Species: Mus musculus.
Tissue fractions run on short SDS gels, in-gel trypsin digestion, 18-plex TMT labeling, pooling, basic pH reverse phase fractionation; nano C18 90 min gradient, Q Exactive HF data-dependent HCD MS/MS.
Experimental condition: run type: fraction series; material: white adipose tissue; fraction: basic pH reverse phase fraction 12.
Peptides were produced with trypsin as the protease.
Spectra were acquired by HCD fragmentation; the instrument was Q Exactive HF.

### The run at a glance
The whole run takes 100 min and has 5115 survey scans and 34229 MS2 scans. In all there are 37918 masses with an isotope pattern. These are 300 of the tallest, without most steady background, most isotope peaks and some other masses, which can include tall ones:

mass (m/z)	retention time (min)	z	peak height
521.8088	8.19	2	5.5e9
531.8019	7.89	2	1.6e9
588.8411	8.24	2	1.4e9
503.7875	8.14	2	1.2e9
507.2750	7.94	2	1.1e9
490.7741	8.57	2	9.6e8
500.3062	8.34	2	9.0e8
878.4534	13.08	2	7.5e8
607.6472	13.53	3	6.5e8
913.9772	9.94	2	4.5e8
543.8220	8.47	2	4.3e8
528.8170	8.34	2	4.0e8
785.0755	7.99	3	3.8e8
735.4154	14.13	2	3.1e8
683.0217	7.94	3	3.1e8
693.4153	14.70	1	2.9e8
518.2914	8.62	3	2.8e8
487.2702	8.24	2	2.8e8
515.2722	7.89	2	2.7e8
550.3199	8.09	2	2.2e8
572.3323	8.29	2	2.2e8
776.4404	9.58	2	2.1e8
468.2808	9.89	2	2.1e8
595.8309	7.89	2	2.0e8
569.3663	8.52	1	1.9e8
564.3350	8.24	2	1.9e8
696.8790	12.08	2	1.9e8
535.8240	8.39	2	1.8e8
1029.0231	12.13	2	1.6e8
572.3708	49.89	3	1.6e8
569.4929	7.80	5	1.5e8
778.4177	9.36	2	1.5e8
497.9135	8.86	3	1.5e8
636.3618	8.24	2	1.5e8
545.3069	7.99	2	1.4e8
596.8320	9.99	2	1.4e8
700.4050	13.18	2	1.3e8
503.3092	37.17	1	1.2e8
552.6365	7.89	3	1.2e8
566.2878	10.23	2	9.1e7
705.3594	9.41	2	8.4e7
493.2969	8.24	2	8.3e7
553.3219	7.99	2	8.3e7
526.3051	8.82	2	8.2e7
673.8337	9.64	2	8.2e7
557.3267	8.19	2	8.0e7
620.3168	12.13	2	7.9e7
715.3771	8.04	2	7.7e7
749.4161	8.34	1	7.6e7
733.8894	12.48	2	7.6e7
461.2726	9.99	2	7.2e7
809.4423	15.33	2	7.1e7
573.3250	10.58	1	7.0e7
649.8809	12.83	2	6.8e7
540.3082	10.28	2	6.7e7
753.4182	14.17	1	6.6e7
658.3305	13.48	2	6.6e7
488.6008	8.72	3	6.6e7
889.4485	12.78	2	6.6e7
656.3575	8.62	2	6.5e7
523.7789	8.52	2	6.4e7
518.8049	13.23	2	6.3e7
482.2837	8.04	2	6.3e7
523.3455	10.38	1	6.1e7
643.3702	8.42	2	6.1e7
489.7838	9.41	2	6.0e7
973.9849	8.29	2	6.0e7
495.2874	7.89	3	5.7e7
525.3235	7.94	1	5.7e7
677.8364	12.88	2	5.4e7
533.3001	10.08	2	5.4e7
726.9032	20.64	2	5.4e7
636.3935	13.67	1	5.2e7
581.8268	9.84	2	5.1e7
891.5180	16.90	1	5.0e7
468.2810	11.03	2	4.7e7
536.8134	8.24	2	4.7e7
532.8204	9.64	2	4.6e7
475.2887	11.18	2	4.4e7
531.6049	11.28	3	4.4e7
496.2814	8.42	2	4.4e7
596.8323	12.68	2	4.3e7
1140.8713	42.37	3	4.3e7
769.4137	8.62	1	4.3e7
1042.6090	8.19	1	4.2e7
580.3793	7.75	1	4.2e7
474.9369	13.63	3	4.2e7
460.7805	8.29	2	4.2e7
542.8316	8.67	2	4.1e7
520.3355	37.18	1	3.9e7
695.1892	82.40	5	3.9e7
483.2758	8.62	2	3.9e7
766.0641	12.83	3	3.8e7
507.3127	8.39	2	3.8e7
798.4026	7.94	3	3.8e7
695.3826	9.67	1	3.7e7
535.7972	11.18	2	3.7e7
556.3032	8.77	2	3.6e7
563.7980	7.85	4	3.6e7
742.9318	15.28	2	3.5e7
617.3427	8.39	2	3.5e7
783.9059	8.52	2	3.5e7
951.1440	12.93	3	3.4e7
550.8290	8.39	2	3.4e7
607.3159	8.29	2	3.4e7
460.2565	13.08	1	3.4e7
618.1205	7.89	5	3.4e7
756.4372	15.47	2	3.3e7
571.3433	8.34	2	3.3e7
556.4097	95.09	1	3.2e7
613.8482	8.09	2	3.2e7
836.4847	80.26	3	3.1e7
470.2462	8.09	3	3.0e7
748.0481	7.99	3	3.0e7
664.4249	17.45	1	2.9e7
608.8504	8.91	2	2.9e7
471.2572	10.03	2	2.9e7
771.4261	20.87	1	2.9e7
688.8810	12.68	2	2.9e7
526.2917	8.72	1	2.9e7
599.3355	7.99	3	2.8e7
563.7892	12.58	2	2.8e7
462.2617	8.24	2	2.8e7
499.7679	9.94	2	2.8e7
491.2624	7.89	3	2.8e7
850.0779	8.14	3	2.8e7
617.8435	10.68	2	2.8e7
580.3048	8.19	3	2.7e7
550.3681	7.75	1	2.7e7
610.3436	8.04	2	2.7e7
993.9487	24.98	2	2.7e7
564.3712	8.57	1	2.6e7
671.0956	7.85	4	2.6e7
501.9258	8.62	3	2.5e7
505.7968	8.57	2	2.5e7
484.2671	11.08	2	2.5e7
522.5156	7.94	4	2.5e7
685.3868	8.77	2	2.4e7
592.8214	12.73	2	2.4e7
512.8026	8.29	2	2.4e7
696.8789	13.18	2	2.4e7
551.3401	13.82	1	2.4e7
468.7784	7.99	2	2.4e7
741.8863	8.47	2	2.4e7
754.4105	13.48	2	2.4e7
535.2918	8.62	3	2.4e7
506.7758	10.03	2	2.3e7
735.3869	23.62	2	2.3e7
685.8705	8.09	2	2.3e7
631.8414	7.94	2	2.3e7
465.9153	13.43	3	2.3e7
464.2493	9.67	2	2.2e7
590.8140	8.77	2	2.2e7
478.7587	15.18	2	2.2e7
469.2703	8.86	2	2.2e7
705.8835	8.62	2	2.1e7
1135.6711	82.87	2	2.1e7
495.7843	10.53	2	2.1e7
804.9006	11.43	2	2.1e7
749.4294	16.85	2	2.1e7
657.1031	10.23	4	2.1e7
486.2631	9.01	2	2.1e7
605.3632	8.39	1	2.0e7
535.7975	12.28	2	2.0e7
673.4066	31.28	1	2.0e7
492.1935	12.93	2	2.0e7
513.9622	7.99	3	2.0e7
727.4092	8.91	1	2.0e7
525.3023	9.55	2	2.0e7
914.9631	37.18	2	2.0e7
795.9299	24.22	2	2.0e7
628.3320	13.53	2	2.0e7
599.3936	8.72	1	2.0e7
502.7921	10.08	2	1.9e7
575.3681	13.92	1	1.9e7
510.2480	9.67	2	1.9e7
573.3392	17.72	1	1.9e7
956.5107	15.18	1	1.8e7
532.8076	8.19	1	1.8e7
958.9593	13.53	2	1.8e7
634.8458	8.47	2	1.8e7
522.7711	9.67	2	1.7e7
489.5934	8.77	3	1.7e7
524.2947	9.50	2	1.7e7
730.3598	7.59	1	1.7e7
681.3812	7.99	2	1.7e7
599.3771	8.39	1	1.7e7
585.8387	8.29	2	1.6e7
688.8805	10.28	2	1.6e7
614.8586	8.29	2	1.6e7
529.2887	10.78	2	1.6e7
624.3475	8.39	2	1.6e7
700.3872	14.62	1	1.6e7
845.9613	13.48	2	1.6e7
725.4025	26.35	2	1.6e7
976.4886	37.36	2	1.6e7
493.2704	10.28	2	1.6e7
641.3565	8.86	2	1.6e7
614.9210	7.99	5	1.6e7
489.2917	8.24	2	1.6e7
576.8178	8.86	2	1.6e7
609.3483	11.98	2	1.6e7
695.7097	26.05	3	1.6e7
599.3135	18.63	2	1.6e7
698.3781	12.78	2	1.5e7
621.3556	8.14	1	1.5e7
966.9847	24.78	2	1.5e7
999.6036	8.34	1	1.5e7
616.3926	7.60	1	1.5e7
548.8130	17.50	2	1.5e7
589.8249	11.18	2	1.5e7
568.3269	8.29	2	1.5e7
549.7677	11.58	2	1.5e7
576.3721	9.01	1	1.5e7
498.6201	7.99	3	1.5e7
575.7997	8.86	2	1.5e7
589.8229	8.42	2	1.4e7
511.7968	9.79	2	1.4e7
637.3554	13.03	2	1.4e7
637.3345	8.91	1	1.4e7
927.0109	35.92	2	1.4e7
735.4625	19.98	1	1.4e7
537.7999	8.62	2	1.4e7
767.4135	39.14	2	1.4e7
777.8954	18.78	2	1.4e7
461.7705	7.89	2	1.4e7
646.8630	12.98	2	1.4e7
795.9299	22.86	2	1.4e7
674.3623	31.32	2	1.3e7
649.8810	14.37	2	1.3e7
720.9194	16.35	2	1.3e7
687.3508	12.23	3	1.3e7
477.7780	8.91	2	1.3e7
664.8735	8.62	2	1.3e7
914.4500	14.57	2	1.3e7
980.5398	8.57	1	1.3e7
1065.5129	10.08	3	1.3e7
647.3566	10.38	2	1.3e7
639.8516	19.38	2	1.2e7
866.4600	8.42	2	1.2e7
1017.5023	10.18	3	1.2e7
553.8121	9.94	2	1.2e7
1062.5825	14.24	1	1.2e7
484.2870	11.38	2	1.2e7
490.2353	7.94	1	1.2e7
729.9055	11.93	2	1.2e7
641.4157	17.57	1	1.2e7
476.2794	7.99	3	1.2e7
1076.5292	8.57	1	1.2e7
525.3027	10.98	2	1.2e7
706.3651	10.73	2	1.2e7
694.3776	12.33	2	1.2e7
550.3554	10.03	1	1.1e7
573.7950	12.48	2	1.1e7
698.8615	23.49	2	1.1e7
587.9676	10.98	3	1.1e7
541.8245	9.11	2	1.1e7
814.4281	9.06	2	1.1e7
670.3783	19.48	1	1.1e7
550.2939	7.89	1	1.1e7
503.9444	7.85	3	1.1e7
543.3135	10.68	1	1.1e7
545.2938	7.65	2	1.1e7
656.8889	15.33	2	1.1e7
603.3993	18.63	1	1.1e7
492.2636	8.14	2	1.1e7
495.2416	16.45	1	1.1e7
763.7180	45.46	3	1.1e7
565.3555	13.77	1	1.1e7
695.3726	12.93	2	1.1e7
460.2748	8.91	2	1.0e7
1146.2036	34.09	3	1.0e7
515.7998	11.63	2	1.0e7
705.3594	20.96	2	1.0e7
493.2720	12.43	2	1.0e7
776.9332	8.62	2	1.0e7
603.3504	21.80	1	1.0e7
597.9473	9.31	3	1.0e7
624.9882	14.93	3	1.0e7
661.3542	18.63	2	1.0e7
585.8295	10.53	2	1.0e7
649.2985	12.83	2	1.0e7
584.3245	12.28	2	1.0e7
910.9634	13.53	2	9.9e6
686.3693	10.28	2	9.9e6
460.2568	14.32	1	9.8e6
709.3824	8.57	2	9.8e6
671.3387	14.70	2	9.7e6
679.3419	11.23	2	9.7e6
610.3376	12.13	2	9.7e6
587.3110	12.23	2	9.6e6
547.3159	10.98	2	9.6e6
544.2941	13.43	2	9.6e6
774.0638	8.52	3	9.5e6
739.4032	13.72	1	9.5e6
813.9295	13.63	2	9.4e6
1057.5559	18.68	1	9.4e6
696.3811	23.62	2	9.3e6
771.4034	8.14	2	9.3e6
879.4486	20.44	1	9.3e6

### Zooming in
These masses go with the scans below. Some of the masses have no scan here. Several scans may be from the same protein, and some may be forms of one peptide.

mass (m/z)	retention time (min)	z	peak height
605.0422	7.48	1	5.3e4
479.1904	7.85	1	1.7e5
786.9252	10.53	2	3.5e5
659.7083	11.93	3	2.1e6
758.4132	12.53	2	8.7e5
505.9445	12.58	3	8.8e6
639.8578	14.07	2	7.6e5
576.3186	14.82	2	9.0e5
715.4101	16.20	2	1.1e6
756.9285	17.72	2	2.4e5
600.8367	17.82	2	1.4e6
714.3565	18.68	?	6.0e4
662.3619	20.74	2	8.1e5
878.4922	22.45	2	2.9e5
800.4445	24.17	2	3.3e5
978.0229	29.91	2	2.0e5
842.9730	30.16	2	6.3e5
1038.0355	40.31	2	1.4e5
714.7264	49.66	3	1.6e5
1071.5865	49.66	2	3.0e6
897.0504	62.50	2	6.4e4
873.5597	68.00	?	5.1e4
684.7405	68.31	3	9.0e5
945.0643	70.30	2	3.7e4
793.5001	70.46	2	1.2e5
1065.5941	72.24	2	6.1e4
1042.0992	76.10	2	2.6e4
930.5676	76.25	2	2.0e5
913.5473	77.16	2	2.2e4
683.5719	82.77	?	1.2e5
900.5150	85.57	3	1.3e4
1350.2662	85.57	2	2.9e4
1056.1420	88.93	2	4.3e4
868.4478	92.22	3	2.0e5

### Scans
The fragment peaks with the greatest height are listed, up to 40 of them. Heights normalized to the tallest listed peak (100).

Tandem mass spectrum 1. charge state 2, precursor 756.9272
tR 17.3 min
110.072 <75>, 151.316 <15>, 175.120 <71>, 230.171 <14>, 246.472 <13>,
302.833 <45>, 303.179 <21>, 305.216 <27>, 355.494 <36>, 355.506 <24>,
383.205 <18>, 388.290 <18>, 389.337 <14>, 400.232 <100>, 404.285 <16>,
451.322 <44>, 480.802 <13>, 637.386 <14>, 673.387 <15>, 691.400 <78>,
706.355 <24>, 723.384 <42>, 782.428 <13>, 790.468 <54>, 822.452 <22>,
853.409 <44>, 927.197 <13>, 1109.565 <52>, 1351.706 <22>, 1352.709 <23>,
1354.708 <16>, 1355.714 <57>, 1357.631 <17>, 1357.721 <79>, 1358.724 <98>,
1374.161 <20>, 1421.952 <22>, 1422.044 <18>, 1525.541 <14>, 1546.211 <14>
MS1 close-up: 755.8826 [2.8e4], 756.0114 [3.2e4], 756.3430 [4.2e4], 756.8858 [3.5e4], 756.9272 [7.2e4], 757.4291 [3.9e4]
Fragment matches:
mz,ion
400.232,y3
691.400,b4
175.120,y1
790.468,b5
1109.565,y10
723.384,y6
305.216,whole tag
706.355,y6-NH3
822.452,y7
303.179,y2
383.205,y3-NH3
404.285,b1
673.387,b4-H2O
Proposed peptide: (tmtpro)-VASEVPPEPQR 0.99
From: Serine/threonine-protein kinase Nek9 (Nek9, Q8K1R7)

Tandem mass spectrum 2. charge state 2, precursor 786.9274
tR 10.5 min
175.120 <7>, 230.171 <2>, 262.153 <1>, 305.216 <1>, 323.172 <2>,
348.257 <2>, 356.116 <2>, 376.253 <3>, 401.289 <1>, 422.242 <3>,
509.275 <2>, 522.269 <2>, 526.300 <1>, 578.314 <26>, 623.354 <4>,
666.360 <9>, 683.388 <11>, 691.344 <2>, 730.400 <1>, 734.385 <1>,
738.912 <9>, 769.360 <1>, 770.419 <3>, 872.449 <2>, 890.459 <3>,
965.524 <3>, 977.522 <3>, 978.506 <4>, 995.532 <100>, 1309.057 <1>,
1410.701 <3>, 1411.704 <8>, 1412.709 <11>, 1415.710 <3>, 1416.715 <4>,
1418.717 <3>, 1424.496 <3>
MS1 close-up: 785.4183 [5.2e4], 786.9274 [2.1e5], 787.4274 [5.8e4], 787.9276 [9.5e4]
Fragment matches:
mz,ion
995.532,y9
578.314,b3
683.388,y6
666.360,y6-NH3
175.120,y1
978.506,y9-NH3
890.459,b6
376.253,b1
422.242,int(PPQV)
977.522,y9-H2O
770.419,y7
323.172,int(PPQ)
872.449,b6-H2O
509.275,int(PPQVS)
348.257,a1
305.216,whole tag
262.153,y2
Proposed peptide: (tmtpro)-ASDPQSPPQVSR 0.99
From: Serine/threonine-protein kinase TAO1 (Taok1, Q5F2E8)

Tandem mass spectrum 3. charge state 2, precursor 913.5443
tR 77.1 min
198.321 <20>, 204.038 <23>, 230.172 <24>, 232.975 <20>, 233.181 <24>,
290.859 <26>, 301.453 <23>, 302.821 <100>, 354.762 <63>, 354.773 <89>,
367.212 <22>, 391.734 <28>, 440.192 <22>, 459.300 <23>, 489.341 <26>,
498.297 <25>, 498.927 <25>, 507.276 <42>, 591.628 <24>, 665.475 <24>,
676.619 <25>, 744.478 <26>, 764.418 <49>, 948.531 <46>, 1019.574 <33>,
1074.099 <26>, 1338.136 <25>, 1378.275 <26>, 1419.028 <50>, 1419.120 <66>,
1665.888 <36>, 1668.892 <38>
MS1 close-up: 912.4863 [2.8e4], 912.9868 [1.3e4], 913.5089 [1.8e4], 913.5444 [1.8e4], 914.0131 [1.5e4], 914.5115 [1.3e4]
Fragment matches:
mz,ion
764.418,b5
948.531,b7
507.276,b2
1019.574,b8
Proposed peptide: (tmtpro)-SDIGSIAAWLGK(tmtpro) 0.90
From: Nesprin-2 (Syne2, Q6ZWQ0)

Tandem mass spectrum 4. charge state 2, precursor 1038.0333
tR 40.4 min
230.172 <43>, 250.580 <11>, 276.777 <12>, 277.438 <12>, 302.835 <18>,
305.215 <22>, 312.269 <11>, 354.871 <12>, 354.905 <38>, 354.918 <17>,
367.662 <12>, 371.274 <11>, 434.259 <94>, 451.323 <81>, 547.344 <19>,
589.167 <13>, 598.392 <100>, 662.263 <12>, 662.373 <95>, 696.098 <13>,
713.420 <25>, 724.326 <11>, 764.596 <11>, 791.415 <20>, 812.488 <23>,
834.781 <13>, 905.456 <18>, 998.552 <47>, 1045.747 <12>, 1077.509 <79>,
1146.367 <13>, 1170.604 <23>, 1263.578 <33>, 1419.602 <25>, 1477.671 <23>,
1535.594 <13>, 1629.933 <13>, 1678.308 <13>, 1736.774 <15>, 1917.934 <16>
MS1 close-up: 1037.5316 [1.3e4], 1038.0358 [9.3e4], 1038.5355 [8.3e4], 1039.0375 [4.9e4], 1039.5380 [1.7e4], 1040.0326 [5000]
Fragment matches:
mz,ion
598.392,y2
662.373,b3
434.259,b1
451.323,y1
1077.509,b7
998.552,y6
1263.578,b9
713.420,y3
1170.604,y8
1477.671,b11
812.488,y4
305.215,whole tag
791.415,b4
547.344,b2
905.456,b5
Proposed peptide: (tmtpro)-ELDENGDGEVDFK(tmtpro) 0.99
From: Protein S100 (S100a1, Q91V77)

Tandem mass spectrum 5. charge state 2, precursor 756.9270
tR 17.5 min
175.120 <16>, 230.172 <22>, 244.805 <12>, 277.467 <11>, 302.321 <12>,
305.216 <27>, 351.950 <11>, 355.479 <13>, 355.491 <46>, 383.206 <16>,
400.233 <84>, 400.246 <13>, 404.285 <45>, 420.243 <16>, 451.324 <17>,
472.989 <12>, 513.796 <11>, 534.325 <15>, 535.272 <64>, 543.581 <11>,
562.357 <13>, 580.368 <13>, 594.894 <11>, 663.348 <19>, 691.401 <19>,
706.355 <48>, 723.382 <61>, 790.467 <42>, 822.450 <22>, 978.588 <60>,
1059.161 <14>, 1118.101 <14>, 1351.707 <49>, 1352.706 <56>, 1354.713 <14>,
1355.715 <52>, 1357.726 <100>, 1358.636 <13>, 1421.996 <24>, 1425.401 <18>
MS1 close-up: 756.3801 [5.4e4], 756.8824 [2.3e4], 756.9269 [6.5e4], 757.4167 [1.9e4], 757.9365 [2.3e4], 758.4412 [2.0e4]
The same precursor as scan 1 and at about the same time. Shared peaks include that scan's b1, b4, b5, y1, y3, y6 and y7.
Fragment matches:
mz,ion
400.233,y3
723.382,y6
706.355,y6-NH3
404.285,b1
790.467,b5
305.216,whole tag
822.450,y7
691.401,b4
175.120,y1
383.206,y3-NH3
562.357,b3
Proposed peptide: (tmtpro)-VASEVPPEPQR 0.99
From: Serine/threonine-protein kinase Nek9 (Nek9, Q8K1R7)

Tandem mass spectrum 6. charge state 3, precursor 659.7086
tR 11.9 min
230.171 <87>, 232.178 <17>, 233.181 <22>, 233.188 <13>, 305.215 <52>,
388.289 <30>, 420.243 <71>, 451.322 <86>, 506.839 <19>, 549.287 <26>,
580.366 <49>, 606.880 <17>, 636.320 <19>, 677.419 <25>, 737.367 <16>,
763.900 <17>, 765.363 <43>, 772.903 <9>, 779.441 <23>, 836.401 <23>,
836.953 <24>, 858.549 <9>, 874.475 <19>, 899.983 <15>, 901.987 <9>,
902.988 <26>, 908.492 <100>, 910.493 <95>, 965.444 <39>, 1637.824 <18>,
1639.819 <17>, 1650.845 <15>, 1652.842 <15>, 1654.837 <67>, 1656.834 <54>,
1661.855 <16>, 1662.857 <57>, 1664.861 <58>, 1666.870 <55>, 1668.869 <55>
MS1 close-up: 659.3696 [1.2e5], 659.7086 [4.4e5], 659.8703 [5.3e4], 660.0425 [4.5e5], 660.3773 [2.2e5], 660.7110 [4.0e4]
Fragment matches:
mz,ion
451.322,y1
420.243,b1
305.215,whole tag
580.366,y2
765.363,b4
965.444,b6
549.287,b2
836.401,b5
779.441,y8(2+)
506.839,y3(2+)
636.320,b3
763.900,b8(2+)
606.880,y5(2+)
737.367,a4
Proposed peptide: (tmtpro)-DESEAEK(tmtpro)EK(tmtpro) 0.99
From: Protein RCC2 (Rcc2, Q8BK67)

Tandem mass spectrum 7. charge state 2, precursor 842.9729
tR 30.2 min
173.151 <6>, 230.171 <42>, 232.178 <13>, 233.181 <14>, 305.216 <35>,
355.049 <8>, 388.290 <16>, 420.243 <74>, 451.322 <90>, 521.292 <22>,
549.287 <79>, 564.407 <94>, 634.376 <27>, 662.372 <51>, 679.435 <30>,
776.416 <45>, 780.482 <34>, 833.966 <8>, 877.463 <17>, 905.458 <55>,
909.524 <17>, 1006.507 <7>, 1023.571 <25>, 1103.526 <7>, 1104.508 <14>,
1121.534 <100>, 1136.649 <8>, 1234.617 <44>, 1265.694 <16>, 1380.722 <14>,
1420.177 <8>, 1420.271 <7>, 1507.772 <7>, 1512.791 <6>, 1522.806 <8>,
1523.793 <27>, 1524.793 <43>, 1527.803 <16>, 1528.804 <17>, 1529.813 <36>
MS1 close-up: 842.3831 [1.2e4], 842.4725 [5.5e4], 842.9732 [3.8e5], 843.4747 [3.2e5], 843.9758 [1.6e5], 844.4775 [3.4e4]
Fragment matches:
mz,ion
1121.534,b7
564.407,y2
451.322,y1
549.287,b2
420.243,b1
905.458,b5
662.372,b3
776.416,b4
1234.617,b8
305.216,whole tag
780.482,y4
679.435,y3
634.376,a3
1023.571,y6
521.292,a2
909.524,y5
877.463,a5
1265.694,y8
1104.508,b7-NH3
1136.649,y7
833.966,parent-H2O(2+)
1006.507,b6
1103.526,b7-H2O
Proposed peptide: (tmtpro)-DEINETDLK(tmtpro) 0.99
From: Amino acid transporter heavy chain SLC3A2 (Slc3a2, P10852)

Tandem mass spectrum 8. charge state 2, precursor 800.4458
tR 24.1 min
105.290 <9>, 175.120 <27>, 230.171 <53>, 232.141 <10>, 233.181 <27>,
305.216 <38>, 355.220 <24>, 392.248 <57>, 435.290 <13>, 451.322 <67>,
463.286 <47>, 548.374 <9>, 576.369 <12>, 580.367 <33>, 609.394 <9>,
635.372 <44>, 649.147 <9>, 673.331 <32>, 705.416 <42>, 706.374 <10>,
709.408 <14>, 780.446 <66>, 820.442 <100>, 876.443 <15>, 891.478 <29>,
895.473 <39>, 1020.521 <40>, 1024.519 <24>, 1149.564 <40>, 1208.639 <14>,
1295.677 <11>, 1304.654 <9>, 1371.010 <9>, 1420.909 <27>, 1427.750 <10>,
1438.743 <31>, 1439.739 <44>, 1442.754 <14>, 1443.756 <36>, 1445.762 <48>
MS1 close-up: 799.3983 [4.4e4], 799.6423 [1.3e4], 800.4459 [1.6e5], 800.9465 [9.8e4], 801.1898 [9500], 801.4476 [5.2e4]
Fragment matches:
mz,ion
820.442,b5
451.322,y1
780.446,y4
392.248,b1
463.286,b2
705.416,b4
1020.521,b7
1149.564,b8
895.473,y5
305.216,whole tag
580.367,y2
891.478,b6
1024.519,y6
709.408,y3
1208.639,y8
435.290,a2
576.369,b3
548.374,a3
Proposed peptide: (tmtpro)-SALEDAEEK(tmtpro) 0.99
From: Nesprin-2 (Syne2, Q6ZWQ0)

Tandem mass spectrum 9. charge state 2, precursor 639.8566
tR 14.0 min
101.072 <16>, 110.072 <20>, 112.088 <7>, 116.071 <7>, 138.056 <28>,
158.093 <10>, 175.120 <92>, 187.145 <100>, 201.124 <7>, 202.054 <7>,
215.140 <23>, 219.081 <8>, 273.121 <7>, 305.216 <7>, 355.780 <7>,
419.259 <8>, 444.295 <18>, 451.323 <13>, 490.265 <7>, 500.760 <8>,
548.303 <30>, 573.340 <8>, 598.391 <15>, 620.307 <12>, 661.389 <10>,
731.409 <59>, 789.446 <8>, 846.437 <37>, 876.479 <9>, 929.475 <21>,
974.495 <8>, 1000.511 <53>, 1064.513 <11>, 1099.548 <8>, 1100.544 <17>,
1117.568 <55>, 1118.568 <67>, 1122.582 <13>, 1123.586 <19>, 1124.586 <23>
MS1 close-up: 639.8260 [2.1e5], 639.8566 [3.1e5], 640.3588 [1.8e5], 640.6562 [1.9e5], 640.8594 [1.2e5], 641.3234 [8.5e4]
Fragment matches:
mz,ion
175.120,y1
731.409,y6
548.303,b2
101.072,imm Q
158.093,y1-NH3
661.389,b3
876.479,b5
419.259,b1
789.446,b4
273.121,y2-NH3
112.088,imm R-NH3
305.216,whole tag
490.265,y4
Proposed peptide: (tmtpro)-NEIQSIDR 0.99
From: Peroxidasin homolog (Pxdn, Q3UQ28)

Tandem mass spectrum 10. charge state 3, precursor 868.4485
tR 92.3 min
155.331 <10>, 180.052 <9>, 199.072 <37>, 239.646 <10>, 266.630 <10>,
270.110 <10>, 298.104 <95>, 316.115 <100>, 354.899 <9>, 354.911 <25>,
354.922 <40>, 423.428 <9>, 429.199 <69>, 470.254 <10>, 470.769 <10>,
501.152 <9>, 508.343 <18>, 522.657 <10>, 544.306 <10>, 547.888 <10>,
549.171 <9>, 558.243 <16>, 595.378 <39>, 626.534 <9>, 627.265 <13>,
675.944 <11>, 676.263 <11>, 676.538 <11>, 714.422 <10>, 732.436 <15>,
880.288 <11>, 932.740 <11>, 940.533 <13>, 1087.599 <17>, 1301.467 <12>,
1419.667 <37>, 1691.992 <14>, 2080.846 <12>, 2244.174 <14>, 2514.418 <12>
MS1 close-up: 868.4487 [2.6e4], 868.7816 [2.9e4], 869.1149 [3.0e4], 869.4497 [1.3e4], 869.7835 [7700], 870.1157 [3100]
Fragment matches:
mz,ion
316.115,b3
298.104,b3-H2O
429.199,b4
595.378,y3
508.343,y2
1087.599,y7
558.243,b5
732.436,y4
940.533,y6
627.265,b6-H2O
470.769,y6(2+)
544.306,y7(2+)
714.422,y4-H2O
Proposed peptide: (ac)-GSELESAMETLINVFHAHSGK(tmtpro) 0.90
From: Protein S100 (S100a1, Q91V77)

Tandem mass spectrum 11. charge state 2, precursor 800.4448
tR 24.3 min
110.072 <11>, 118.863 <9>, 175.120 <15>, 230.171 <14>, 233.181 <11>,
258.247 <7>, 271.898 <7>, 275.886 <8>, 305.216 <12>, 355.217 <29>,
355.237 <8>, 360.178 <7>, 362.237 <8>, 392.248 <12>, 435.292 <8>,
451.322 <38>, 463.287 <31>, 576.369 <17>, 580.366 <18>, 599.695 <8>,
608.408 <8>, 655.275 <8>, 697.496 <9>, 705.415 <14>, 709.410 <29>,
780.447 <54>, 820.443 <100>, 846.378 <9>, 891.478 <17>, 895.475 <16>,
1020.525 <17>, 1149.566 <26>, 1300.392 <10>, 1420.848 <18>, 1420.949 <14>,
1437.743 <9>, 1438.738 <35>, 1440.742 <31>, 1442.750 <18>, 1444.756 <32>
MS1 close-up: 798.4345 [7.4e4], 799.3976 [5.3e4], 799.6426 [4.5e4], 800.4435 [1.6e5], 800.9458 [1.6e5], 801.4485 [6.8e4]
Same precursor as scan 8 and at about the same time. The peaks in common include scan 8's b6, b7, b8, y1, y2, y3, y4 and y5.
Fragment matches:
mz,ion
820.443,b5
780.447,y4
451.322,y1
463.287,b2
709.410,y3
1149.566,b8
580.366,y2
576.369,b3
1020.525,b7
891.478,b6
895.475,y5
705.415,b4
305.216,whole tag
392.248,b1
435.292,a2
Proposed peptide: (tmtpro)-SALEDAEEK(tmtpro) 0.99
From: Nesprin-2 (Syne2, Q6ZWQ0)

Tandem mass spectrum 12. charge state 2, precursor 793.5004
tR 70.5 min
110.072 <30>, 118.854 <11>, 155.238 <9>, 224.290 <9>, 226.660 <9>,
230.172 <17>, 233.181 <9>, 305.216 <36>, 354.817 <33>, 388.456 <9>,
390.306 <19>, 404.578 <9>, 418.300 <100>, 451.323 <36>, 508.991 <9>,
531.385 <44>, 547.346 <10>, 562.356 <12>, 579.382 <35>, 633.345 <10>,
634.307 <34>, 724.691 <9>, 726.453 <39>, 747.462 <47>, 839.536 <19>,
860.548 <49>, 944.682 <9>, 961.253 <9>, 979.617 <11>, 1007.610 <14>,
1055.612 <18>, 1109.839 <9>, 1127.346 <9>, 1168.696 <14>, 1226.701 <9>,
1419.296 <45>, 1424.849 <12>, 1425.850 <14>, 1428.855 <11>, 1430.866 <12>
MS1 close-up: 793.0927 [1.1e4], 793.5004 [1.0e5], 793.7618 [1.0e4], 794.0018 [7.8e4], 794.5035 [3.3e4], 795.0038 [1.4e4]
Fragment matches:
mz,ion
418.300,b1
860.548,b5
747.462,b4
531.385,b2
726.453,y3
305.216,whole tag
451.323,y1
579.382,y2
390.306,a1
839.536,y4
1055.612,y6
1007.610,b6
1168.696,y7
562.356,y2-NH3
979.617,a6
Proposed peptide: (tmtpro)-LISELFQK(tmtpro) 0.99
From: Protein polybromo-1 (Pbrm1, Q8BSQ9)

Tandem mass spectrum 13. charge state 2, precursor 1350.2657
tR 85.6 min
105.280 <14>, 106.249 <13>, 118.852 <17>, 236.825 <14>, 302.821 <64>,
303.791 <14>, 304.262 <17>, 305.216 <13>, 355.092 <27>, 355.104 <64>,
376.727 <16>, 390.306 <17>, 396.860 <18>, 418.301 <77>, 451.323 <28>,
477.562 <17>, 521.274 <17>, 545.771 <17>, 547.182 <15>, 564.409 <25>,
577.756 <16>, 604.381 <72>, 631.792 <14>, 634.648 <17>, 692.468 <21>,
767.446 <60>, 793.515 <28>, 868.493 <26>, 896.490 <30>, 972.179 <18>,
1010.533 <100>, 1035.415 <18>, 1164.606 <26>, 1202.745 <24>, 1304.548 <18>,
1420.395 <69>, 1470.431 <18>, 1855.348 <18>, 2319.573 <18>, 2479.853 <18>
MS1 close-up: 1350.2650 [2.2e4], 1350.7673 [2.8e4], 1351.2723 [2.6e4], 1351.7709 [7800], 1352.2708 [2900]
Fragment matches:
mz,ion
1010.533,b5
418.301,b1
604.381,b2
767.446,b3
896.490,b4
451.323,y1
793.515,y4
868.493,a4
1164.606,b7
564.409,y2
1202.745,y8
692.468,y3
390.306,a1
305.216,whole tag
Proposed peptide: (tmtpro)-LWYENPGVFSPAQLTQLK(tmtpro) 0.99
From: Peroxidasin homolog (Pxdn, Q3UQ28)

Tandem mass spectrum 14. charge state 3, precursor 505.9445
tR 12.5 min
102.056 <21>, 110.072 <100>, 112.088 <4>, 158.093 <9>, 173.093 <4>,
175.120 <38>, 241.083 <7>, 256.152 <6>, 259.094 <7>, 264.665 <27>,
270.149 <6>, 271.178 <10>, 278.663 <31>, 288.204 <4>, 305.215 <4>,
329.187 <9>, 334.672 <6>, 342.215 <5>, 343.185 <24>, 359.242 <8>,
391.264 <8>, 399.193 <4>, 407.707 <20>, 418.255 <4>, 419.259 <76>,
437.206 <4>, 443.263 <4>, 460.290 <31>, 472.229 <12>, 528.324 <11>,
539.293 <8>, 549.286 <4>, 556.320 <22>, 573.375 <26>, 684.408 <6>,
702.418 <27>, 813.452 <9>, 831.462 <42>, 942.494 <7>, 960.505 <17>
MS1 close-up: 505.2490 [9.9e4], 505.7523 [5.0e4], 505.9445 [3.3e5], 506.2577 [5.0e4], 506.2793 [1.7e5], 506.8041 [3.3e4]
Fragment matches:
mz,ion
110.072,imm H
419.259,b1
831.462,y7
175.120,y1
278.663,b2(2+)
460.290,y4
702.418,y6
573.375,y5
343.185,b3(2+)
556.320,b2
102.056,imm E
407.707,b4(2+)
960.505,y8
472.229,b5(2+)
528.324,a2
271.178,y2-NH3
813.452,y7-H2O
158.093,y1-NH3
539.293,b2-NH3
359.242,y3
391.264,a1
942.494,y8-H2O
259.094,int(EE)
241.083,int(EE-H2O)
684.408,y6-H2O
270.149,b2-NH3(2+)
334.672,b3-NH3(2+)
342.215,y3-NH3
173.093,int(TA)
443.263,y4-NH3
288.204,y2
305.215,whole tag
112.088,imm R-NH3
399.193,b4-NH3(2+)
549.286,y9(2+)
Proposed peptide: (tmtpro)-NHEEEITALR 0.99
From: Keratin, type I cytoskeletal 19 (Krt19, P19001) (or a close relative)

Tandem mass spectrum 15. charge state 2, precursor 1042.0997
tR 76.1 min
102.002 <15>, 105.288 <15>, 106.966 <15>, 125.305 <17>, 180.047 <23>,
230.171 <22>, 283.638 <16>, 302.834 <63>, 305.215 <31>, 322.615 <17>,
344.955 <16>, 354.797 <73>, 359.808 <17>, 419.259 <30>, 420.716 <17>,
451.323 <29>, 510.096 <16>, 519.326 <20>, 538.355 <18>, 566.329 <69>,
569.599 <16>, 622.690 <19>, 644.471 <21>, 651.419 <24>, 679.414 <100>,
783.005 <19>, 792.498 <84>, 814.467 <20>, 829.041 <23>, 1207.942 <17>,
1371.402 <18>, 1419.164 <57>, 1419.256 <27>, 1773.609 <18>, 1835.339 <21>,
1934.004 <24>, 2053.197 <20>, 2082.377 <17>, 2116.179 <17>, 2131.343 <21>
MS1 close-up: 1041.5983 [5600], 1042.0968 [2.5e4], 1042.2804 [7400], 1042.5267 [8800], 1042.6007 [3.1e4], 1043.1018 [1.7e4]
Fragment matches:
mz,ion
679.414,b3
792.498,b4
566.329,b2
305.215,whole tag
419.259,b1
451.323,y1
651.419,a3
814.467,y4
538.355,y2
Proposed peptide: (tmtpro)-NFIIISNYFESK(tmtpro) 0.99
From: Myeloid cell nuclear differentiation antigen-like protein (Mndal, D0QMC3) (or a close relative)

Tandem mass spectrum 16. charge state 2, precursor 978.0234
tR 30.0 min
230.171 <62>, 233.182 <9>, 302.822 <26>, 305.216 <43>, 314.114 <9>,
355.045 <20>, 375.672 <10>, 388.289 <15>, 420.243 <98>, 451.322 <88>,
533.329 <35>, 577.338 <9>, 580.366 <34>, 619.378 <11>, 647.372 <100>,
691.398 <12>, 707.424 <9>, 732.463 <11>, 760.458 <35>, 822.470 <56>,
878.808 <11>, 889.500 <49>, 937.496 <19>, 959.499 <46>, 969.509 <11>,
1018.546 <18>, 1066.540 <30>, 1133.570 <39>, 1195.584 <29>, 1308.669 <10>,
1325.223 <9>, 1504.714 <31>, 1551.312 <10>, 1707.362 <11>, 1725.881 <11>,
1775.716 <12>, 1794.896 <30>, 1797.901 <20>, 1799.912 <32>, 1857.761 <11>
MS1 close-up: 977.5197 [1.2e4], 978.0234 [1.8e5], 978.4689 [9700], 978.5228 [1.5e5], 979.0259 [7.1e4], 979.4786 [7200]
Fragment matches:
mz,ion
647.372,b3
420.243,b1
451.322,y1
822.470,y4
889.500,b5
305.216,whole tag
1133.570,b7
760.458,b4
533.329,b2
580.366,y2
1504.714,b10
1066.540,y6
1195.584,y7
937.496,y5
1018.546,b6
691.398,y3-NH3
732.463,a4
619.378,a3
969.509,parent-NH3(2+)
1308.669,y8
Proposed peptide: (tmtpro)-DLNLEEDNQEK(tmtpro) 0.99
From: Interferon-activable protein 205-A (Ifi205a, Q8CGE8)

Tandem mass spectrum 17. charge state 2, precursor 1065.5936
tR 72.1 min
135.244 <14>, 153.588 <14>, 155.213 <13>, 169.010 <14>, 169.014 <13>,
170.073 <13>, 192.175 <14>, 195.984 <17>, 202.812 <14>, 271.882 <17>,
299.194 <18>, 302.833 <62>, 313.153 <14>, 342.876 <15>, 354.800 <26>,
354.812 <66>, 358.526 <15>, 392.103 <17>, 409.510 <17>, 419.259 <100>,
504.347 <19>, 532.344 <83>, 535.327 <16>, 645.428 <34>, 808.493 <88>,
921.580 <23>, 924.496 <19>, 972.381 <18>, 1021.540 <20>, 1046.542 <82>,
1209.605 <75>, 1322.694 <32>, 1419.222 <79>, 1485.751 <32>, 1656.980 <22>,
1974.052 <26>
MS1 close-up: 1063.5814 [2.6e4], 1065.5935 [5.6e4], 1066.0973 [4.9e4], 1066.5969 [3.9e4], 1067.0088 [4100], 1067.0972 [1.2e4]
Fragment matches:
mz,ion
419.259,b1
808.493,b4
532.344,b2
1046.542,y9
1209.605,y10
645.428,b3
1322.694,y11
1485.751,y12
921.580,b5
504.347,a2
313.153,int(PQS)
Proposed peptide: (tmtpro)-NLLYIYPQSLNFANR 0.90
From: Dedicator of cytokinesis protein 7 (Dock7, Q8R1A4)

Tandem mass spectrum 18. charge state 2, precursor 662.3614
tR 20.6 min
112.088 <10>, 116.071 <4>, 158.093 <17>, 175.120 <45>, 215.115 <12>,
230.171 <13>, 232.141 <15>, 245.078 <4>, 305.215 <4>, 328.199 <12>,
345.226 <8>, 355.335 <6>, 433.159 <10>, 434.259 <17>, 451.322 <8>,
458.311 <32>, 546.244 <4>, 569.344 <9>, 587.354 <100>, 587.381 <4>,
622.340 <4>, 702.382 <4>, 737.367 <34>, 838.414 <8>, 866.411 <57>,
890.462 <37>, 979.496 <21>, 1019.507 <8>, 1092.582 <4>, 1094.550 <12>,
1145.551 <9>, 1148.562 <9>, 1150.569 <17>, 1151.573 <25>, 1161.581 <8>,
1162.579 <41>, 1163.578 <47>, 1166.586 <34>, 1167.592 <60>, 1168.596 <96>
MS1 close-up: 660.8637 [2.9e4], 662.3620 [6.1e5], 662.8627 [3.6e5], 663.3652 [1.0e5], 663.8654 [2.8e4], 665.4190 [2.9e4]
Fragment matches:
mz,ion
587.354,y5
866.411,b5
175.120,y1
890.462,y8
737.367,b4
458.311,y4
979.496,b6
158.093,y1-NH3
434.259,b1
232.141,y2
328.199,y3-NH3
215.115,y2-NH3
112.088,imm R-NH3
433.159,int(STDE)
569.344,y5-H2O
345.226,y3
838.414,a5
245.078,int(DE)
702.382,y6
305.215,whole tag
1092.582,b7
622.340,b3
Proposed peptide: (tmtpro)-ESTDEILGR 0.99
From: Rab3 GTPase-activating protein catalytic subunit (Rab3gap1, Q80UJ7)

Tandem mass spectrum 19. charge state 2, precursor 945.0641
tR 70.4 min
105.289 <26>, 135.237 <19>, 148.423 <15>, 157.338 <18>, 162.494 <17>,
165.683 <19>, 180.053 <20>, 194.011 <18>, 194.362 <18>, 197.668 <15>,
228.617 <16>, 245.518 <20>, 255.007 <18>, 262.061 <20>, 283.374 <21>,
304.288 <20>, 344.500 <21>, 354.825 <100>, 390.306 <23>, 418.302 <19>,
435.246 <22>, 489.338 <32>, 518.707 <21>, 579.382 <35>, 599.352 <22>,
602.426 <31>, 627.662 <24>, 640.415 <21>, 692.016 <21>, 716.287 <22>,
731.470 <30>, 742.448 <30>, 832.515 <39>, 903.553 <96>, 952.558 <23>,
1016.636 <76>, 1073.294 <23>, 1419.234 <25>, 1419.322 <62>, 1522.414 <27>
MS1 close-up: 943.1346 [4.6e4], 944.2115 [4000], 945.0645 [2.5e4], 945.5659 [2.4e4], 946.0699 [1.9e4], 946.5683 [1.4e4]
Fragment matches:
mz,ion
903.553,b6
1016.636,b7
832.515,b5
579.382,y3
489.338,b2
602.426,b3
731.470,b4
742.448,y4
390.306,a1
418.302,b1
Proposed peptide: (tmtpro)-LALETALMYGAK(tmtpro) 0.99
From: Coagulation factor XIII A chain (F13a1, Q8BH61)

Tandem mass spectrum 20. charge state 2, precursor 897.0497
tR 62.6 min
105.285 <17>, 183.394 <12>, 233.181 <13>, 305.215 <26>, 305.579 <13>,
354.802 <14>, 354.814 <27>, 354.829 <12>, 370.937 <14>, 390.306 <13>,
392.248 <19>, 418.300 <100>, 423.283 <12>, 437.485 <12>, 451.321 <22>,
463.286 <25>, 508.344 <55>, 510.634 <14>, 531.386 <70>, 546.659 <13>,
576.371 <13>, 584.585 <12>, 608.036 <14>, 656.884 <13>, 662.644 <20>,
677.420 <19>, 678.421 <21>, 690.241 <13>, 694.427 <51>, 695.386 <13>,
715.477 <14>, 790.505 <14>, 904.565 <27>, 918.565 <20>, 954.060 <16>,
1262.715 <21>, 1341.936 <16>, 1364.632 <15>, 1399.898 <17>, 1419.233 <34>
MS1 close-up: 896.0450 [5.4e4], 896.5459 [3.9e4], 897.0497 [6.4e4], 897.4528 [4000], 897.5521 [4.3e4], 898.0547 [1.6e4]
Fragment matches:
mz,ion
418.300,b1
531.386,b2
508.344,y2
694.427,y3
904.565,y5
305.215,whole tag
451.321,y1
1262.715,y9
715.477,b4
390.306,a1
Proposed peptide: (tmtpro)-LLPSSSPLWGK(tmtpro) 0.99
From: Nucleolar complex protein 2 homolog (Noc2l, Q9WV70)

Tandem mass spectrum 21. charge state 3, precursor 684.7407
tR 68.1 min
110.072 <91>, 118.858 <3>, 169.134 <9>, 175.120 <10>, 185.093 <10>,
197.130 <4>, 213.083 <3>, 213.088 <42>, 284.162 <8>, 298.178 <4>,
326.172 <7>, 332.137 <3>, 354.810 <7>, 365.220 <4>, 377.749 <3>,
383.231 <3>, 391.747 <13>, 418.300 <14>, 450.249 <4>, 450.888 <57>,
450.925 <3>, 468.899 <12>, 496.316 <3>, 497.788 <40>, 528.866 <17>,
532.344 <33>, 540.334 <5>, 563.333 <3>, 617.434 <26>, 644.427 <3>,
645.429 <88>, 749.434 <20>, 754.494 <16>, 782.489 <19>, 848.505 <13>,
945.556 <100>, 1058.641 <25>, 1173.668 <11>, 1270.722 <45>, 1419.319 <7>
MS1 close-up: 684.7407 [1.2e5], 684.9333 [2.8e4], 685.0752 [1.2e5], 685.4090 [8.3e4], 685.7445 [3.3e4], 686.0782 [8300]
Fragment matches:
mz,ion
945.556,y9
110.072,imm H
645.429,b4
1270.722,y12
213.088,int(PD)
497.788,b7(2+)
532.344,b3
617.434,a4
1058.641,y10
749.434,y7
782.489,b5
754.494,a5
418.300,b1
848.505,y8
391.747,b5(2+)
1173.668,y11
185.093,int(PD-CO)
175.120,y1
169.134,int(PV-CO)
284.162,int(PVS)
326.172,int(PDI)
197.130,int(PV)
450.249,y4
563.333,y5
383.231,int(PVSV)
496.316,int(PVSVI)
Proposed peptide: (tmtpro)-IGGLHPDIPVSVIFGAR 0.99
From: 1-acylglycerol-3-phosphate O-acyltransferase ABHD5 (Abhd5, Q9DBL9)

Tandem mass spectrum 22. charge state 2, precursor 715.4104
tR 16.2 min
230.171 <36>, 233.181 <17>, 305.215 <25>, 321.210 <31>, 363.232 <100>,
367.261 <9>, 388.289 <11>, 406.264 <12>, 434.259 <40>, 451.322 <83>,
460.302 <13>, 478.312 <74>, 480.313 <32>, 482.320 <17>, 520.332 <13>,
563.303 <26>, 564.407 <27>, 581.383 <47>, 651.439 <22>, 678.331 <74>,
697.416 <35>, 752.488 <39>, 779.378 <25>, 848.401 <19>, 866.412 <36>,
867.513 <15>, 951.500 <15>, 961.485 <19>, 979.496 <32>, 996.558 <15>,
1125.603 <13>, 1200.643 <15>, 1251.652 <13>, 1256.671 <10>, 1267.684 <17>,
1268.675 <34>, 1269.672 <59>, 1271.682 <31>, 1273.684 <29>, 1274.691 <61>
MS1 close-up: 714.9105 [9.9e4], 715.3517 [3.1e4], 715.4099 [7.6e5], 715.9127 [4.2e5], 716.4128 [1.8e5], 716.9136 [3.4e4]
Fragment matches:
mz,ion
451.322,y1
678.331,b3
434.259,b1
752.488,y4
866.412,b5
979.496,b6
564.407,y2
563.303,b2
305.215,whole tag
779.378,b4
651.439,y3
848.401,b5-H2O
961.485,b6-H2O
867.513,y5
951.500,a6
996.558,y6
406.264,a1
Proposed peptide: (tmtpro)-EEDTSLK(tmtpro) 0.99
From: Amino acid transporter heavy chain SLC3A2 (Slc3a2, P10852)

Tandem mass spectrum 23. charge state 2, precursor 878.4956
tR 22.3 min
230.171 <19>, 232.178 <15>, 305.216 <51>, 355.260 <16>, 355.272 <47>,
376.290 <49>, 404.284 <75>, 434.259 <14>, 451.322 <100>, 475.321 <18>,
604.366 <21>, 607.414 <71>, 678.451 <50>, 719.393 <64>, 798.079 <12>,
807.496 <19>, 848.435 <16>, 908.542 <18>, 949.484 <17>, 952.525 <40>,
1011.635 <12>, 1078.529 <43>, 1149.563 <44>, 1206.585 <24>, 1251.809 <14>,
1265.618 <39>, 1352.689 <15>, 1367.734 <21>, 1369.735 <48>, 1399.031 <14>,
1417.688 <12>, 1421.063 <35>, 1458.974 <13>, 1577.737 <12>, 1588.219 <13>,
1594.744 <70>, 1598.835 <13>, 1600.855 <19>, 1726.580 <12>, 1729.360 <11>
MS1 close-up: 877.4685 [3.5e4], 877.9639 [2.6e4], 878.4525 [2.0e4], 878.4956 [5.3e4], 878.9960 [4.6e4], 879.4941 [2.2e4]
Fragment matches:
mz,ion
451.322,y1
404.284,b1
607.414,y3
719.393,b4
305.216,whole tag
678.451,y4
376.290,a1
1149.563,b8
1078.529,b7
1206.585,b9
604.366,b3
807.496,y5
475.321,b2
908.542,y6
949.484,b6
848.435,b5
1352.689,y10
Proposed peptide: (tmtpro)-VAEDETEAGVK(tmtpro) 0.99
From: Amino acid transporter heavy chain SLC3A2 (Slc3a2, P10852)

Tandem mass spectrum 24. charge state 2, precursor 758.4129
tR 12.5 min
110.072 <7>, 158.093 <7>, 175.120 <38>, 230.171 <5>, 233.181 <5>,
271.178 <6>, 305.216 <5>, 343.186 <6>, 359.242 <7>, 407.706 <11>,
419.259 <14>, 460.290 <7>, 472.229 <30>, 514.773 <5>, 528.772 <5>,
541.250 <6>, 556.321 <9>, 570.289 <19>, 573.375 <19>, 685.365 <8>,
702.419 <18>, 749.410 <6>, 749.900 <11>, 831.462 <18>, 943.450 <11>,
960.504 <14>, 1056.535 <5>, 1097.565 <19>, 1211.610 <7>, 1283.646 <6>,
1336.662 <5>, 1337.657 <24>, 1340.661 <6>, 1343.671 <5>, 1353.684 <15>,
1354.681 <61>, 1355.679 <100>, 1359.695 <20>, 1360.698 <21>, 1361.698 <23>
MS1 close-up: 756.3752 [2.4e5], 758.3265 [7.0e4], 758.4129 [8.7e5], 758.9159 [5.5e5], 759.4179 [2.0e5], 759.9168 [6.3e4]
The same neutral mass as scan 14, in a different charge state and at about the same time. Shared peaks include scan 14's b5(2+), y1, y3, y4, y5, y6, y7 and y8.
Fragment matches:
mz,ion
175.120,y1
472.229,b5(2+)
570.289,b7-H2O(2+)
1097.565,y9
573.375,y5
831.462,y7
702.419,y6
419.259,b1
960.504,y8
943.450,b5
749.900,parent-NH3(2+)
556.321,b2
685.365,b3
359.242,y3
460.290,y4
110.072,imm H
158.093,y1-NH3
271.178,y2-NH3
749.410,parent-H2O(2+)
305.216,whole tag
528.772,b6(2+)
1056.535,b6
Proposed peptide: (tmtpro)-NHEEEITALR 0.99
From: Keratin, type I cytoskeletal 19 (Krt19, P19001) (or a close relative)

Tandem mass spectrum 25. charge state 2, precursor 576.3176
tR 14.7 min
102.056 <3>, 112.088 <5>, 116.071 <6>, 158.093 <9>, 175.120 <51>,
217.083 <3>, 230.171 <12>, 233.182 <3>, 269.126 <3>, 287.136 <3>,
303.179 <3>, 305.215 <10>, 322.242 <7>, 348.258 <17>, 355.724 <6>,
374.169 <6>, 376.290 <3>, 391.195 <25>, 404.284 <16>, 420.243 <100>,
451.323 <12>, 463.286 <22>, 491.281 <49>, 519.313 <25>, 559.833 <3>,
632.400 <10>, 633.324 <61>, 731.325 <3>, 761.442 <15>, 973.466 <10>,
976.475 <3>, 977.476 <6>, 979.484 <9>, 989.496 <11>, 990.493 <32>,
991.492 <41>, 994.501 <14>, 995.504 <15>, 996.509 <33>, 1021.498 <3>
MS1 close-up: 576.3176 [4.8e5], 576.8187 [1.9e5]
Fragment matches:
mz,ion
633.324,y5
175.120,y1
519.313,b2
391.195,y3
404.284,b1
761.442,b4
305.215,whole tag
632.400,b3
158.093,y1-NH3
374.169,y3-NH3
112.088,imm R-NH3
102.056,imm E
287.136,y2-NH3
731.325,y6-NH3
376.290,a1
Proposed peptide: (tmtpro)-VDLESER 0.99
From: Ras-related protein Rap-2a (Rap2a, Q80ZJ1)

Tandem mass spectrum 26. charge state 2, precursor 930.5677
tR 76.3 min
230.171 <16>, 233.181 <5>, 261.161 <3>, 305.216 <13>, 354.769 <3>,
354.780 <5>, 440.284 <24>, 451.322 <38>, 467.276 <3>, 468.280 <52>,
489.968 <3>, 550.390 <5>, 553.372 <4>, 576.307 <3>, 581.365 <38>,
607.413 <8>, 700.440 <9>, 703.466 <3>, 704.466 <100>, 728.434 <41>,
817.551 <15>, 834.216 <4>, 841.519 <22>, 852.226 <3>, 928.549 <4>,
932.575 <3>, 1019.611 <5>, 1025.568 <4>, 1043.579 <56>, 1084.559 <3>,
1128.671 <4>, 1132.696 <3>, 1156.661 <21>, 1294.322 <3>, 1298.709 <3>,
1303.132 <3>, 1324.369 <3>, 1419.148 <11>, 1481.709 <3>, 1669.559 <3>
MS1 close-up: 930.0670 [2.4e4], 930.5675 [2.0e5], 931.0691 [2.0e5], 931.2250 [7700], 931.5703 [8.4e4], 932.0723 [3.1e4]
Fragment matches:
mz,ion
704.466,y4
1043.579,b6
468.280,b1
728.434,b3
581.365,b2
451.322,y1
440.284,a1
841.519,b4
1156.661,b7
817.551,y5
305.216,whole tag
700.440,a3
607.413,y3
550.390,y2
1019.611,y7
928.549,b5
1128.671,a7
1025.568,b6-H2O
553.372,a2
932.575,y6
1132.696,y8
261.161,int(LF)
Proposed peptide: (tmtpro)-YLFLSDLPGVK(tmtpro) 0.99
From: ATP synthase subunit s, mitochondrial (Dmac2l, Q9CRA7)

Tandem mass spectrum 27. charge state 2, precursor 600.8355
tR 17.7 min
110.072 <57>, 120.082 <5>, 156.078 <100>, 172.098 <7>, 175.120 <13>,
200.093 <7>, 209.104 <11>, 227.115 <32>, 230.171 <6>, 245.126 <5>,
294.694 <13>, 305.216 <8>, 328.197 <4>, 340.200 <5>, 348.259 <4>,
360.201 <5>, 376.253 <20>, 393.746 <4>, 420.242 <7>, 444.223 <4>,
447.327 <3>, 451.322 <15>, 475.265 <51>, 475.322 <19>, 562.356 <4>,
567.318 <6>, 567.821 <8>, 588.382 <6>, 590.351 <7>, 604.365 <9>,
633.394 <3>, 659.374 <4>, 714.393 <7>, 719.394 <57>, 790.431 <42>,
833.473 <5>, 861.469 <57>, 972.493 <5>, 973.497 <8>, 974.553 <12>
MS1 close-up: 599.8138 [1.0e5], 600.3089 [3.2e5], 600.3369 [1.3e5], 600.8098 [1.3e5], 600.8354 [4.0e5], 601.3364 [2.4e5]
Fragment matches:
mz,ion
156.078,y1
110.072,imm H
861.469,b6
719.394,b4
790.431,b5
227.115,y2
376.253,b1
475.322,b2
974.553,b7
209.104,y2-H2O
604.365,b3
305.216,whole tag
833.473,a6
340.200,y3
348.259,a1
447.327,a2
Proposed peptide: (tmtpro)-AVEDAALAH 0.99
From: MAP kinase-activated protein kinase 2 (Mapkapk2, P49138)

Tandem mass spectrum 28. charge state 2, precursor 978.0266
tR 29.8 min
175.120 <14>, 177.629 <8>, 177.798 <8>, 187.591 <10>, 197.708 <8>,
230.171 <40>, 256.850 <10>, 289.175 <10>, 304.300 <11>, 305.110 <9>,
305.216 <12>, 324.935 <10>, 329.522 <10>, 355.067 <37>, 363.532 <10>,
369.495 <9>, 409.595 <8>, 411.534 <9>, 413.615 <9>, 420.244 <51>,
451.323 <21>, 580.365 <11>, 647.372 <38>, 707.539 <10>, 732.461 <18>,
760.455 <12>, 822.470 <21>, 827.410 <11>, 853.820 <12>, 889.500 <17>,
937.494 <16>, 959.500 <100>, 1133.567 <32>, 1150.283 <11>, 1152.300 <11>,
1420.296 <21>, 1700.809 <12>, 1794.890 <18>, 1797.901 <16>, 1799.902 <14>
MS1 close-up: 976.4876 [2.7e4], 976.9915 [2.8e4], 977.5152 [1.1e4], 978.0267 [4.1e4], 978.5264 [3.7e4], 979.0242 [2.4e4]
The same precursor as scan 16 and at about the same time. Recurring here: that scan's b3, b4, b5, b7, y1, y2, y4 and y5.
Fragment matches:
mz,ion
420.244,b1
647.372,b3
1133.567,b7
822.470,y4
451.323,y1
732.461,a4
889.500,b5
937.494,y5
305.216,whole tag
760.455,b4
580.365,y2
Proposed peptide: (tmtpro)-DLNLEEDNQEK(tmtpro) 0.99
From: Interferon-activable protein 205-A (Ifi205a, Q8CGE8)

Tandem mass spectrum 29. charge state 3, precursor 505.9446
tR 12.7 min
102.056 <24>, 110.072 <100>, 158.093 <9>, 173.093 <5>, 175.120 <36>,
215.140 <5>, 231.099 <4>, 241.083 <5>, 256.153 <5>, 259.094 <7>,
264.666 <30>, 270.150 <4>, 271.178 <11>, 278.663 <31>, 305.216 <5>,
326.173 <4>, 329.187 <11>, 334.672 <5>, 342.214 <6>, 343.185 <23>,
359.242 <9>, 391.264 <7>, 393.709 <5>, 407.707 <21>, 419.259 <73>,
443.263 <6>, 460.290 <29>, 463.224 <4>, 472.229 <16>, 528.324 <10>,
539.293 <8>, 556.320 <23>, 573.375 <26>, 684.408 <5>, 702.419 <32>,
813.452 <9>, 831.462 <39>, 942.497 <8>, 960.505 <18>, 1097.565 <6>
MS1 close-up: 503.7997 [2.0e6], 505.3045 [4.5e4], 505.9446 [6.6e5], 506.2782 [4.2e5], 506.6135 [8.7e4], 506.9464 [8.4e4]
Same precursor as scan 14 and at about the same time. Shared peaks include scan 14's b5(2+), y1, y3, y4, y5, y6, y7 and y8.
Fragment matches:
mz,ion
110.072,imm H
419.259,b1
831.462,y7
175.120,y1
702.419,y6
278.663,b2(2+)
460.290,y4
573.375,y5
102.056,imm E
343.185,b3(2+)
556.320,b2
407.707,b4(2+)
960.505,y8
472.229,b5(2+)
271.178,y2-NH3
528.324,a2
359.242,y3
813.452,y7-H2O
158.093,y1-NH3
942.497,y8-H2O
539.293,b2-NH3
391.264,a1
259.094,int(EE)
1097.565,y9
342.214,y3-NH3
443.263,y4-NH3
684.408,y6-H2O
215.140,int(IT)
173.093,int(TA)
241.083,int(EE-H2O)
334.672,b3-NH3(2+)
305.216,whole tag
231.099,int(EE-CO)
463.224,b5-H2O(2+)
270.150,b2-NH3(2+)
Proposed peptide: (tmtpro)-NHEEEITALR 0.99
From: Keratin, type I cytoskeletal 19 (Krt19, P19001) (or a close relative)

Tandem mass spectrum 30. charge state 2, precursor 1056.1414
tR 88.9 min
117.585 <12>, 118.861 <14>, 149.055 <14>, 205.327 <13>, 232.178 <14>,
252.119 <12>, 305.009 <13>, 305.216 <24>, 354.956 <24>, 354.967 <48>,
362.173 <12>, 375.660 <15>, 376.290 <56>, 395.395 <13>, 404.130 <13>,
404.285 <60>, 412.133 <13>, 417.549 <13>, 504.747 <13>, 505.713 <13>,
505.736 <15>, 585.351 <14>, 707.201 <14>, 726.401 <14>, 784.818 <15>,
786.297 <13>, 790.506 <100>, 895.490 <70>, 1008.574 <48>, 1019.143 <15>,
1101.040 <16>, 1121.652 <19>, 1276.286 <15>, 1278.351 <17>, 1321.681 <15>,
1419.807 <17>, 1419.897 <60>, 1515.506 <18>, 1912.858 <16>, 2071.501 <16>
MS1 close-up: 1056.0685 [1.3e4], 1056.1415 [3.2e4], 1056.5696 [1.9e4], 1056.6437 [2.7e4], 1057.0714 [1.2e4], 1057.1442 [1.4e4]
Fragment matches:
mz,ion
790.506,y4
895.490,b5
404.285,b1
376.290,a1
1008.574,b6
305.216,whole tag
1121.652,b7
Proposed peptide: (tmtpro)-VSFEQILSLPELK(tmtpro) 0.90
From: Calcium and integrin-binding protein 1 (Cib1, Q9Z0F4)

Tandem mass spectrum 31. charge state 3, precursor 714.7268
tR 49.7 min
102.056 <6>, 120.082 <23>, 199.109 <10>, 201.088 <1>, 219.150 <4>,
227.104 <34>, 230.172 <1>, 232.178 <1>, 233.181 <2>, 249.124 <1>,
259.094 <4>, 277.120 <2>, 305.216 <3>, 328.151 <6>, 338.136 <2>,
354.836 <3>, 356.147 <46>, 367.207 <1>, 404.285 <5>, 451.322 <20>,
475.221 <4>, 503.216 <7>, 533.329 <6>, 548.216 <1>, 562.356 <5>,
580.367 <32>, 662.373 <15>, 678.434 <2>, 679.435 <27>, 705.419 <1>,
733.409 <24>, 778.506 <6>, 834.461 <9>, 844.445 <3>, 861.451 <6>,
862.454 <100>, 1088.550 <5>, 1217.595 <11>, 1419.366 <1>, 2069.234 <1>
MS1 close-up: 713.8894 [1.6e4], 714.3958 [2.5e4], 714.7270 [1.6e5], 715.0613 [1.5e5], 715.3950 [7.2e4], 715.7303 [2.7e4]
Fragment matches:
mz,ion
862.454,b5
356.147,int(EPE)
227.104,int(EP)
580.367,y2
679.435,y3
733.409,b4
120.082,imm F
451.322,y1
662.373,b3
1217.595,b8
199.109,int(EP-CO)
834.461,a5
503.216,int(PEEF)
533.329,b2
778.506,y4
102.056,imm E
562.356,y2-H2O
404.285,b1
1088.550,b7
259.094,int(EE)
305.216,whole tag
844.445,b5-H2O
338.136,int(EPE-H2O)
277.120,int(EF)
249.124,int(EF-CO)
201.088,int(EA)
705.419,a4
Proposed peptide: (tmtpro)-VEEAEPEEFVVEK(tmtpro) 0.99
From: Chromobox protein homolog 3 (Cbx3, P23198)

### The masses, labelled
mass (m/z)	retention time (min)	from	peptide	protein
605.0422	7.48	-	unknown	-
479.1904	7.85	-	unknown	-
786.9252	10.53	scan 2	(tmtpro)-ASDPQSPPQVSR	Taok1
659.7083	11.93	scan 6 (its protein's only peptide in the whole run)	(tmtpro)-DESEAEK(tmtpro)EK(tmtpro)	Rcc2 (rests on one peptide)
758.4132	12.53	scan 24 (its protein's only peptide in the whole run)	(tmtpro)-NHEEEITALR	Krt19 (or a close relative) (rests on one peptide)
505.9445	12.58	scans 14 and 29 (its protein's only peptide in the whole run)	(tmtpro)-NHEEEITALR	Krt19 (or a close relative) (rests on one peptide)
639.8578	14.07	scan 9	(tmtpro)-NEIQSIDR	Pxdn
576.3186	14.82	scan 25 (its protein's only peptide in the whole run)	(tmtpro)-VDLESER	Rap2a (rests on one peptide)
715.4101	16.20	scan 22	(tmtpro)-EEDTSLK(tmtpro)	Slc3a2
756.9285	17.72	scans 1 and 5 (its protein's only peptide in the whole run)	(tmtpro)-VASEVPPEPQR	Nek9 (rests on one peptide)
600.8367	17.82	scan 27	(tmtpro)-AVEDAALAH	Mapkapk2
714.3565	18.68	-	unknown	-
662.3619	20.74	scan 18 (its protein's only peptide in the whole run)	(tmtpro)-ESTDEILGR	Rab3gap1 (rests on one peptide)
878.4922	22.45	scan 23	(tmtpro)-VAEDETEAGVK(tmtpro)	Slc3a2
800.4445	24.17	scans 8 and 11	(tmtpro)-SALEDAEEK(tmtpro)	Syne2
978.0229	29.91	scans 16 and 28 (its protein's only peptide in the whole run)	(tmtpro)-DLNLEEDNQEK(tmtpro)	Ifi205a (rests on one peptide)
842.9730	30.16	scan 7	(tmtpro)-DEINETDLK(tmtpro)	Slc3a2
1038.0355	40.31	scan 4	(tmtpro)-ELDENGDGEVDFK(tmtpro)	S100a1
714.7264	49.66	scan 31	(tmtpro)-VEEAEPEEFVVEK(tmtpro)	Cbx3
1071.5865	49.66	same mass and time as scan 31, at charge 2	(tmtpro)-VEEAEPEEFVVEK(tmtpro)	Cbx3
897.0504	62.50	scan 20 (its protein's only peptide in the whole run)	(tmtpro)-LLPSSSPLWGK(tmtpro)	Noc2l (rests on one peptide)
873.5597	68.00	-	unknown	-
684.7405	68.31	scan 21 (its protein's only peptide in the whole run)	(tmtpro)-IGGLHPDIPVSVIFGAR	Abhd5 (rests on one peptide)
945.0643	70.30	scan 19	(tmtpro)-LALETALMYGAK(tmtpro)	F13a1
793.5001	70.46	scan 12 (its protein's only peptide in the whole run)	(tmtpro)-LISELFQK(tmtpro)	Pbrm1 (rests on one peptide)
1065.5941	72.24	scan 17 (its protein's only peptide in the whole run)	(tmtpro)-NLLYIYPQSLNFANR	Dock7 (rests on one peptide)
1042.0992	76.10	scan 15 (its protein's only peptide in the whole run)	(tmtpro)-NFIIISNYFESK(tmtpro)	Mndal (or a close relative) (rests on one peptide)
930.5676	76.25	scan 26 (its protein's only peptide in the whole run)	(tmtpro)-YLFLSDLPGVK(tmtpro)	Dmac2l (rests on one peptide)
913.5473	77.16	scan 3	(tmtpro)-SDIGSIAAWLGK(tmtpro)	Syne2
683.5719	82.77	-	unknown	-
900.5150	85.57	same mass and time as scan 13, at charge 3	(tmtpro)-LWYENPGVFSPAQLTQLK(tmtpro)	Pxdn
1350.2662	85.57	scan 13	(tmtpro)-LWYENPGVFSPAQLTQLK(tmtpro)	Pxdn
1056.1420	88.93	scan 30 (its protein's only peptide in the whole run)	(tmtpro)-VSFEQILSLPELK(tmtpro)	Cib1 (rests on one peptide)
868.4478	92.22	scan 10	(ac)-GSELESAMETLINVFHAHSGK(tmtpro)	S100a1

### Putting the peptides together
- Scans 3, 8 and 11: 2 peptides of Nesprin-2 (Syne2, Q6ZWQ0). These scans cover residues 3656-3664 and 6543-6554 of its 6874 residues.
- Scans 4 and 10: 2 peptides of Protein S100 (S100a1, Q91V77). These scans cover residues 2-22 and 61-73 of its 94 residues.
- Scans 7, 22 and 23: 3 peptides of Amino acid transporter heavy chain SLC3A2 (Slc3a2, P10852). These scans cover residues 43-53, 163-171 and 500-506 of its 526 residues.
- Scans 9 and 13: 2 peptides of Peroxidasin homolog (Pxdn, Q3UQ28). These scans cover residues 117-124 and 1246-1263 of its 1475 residues.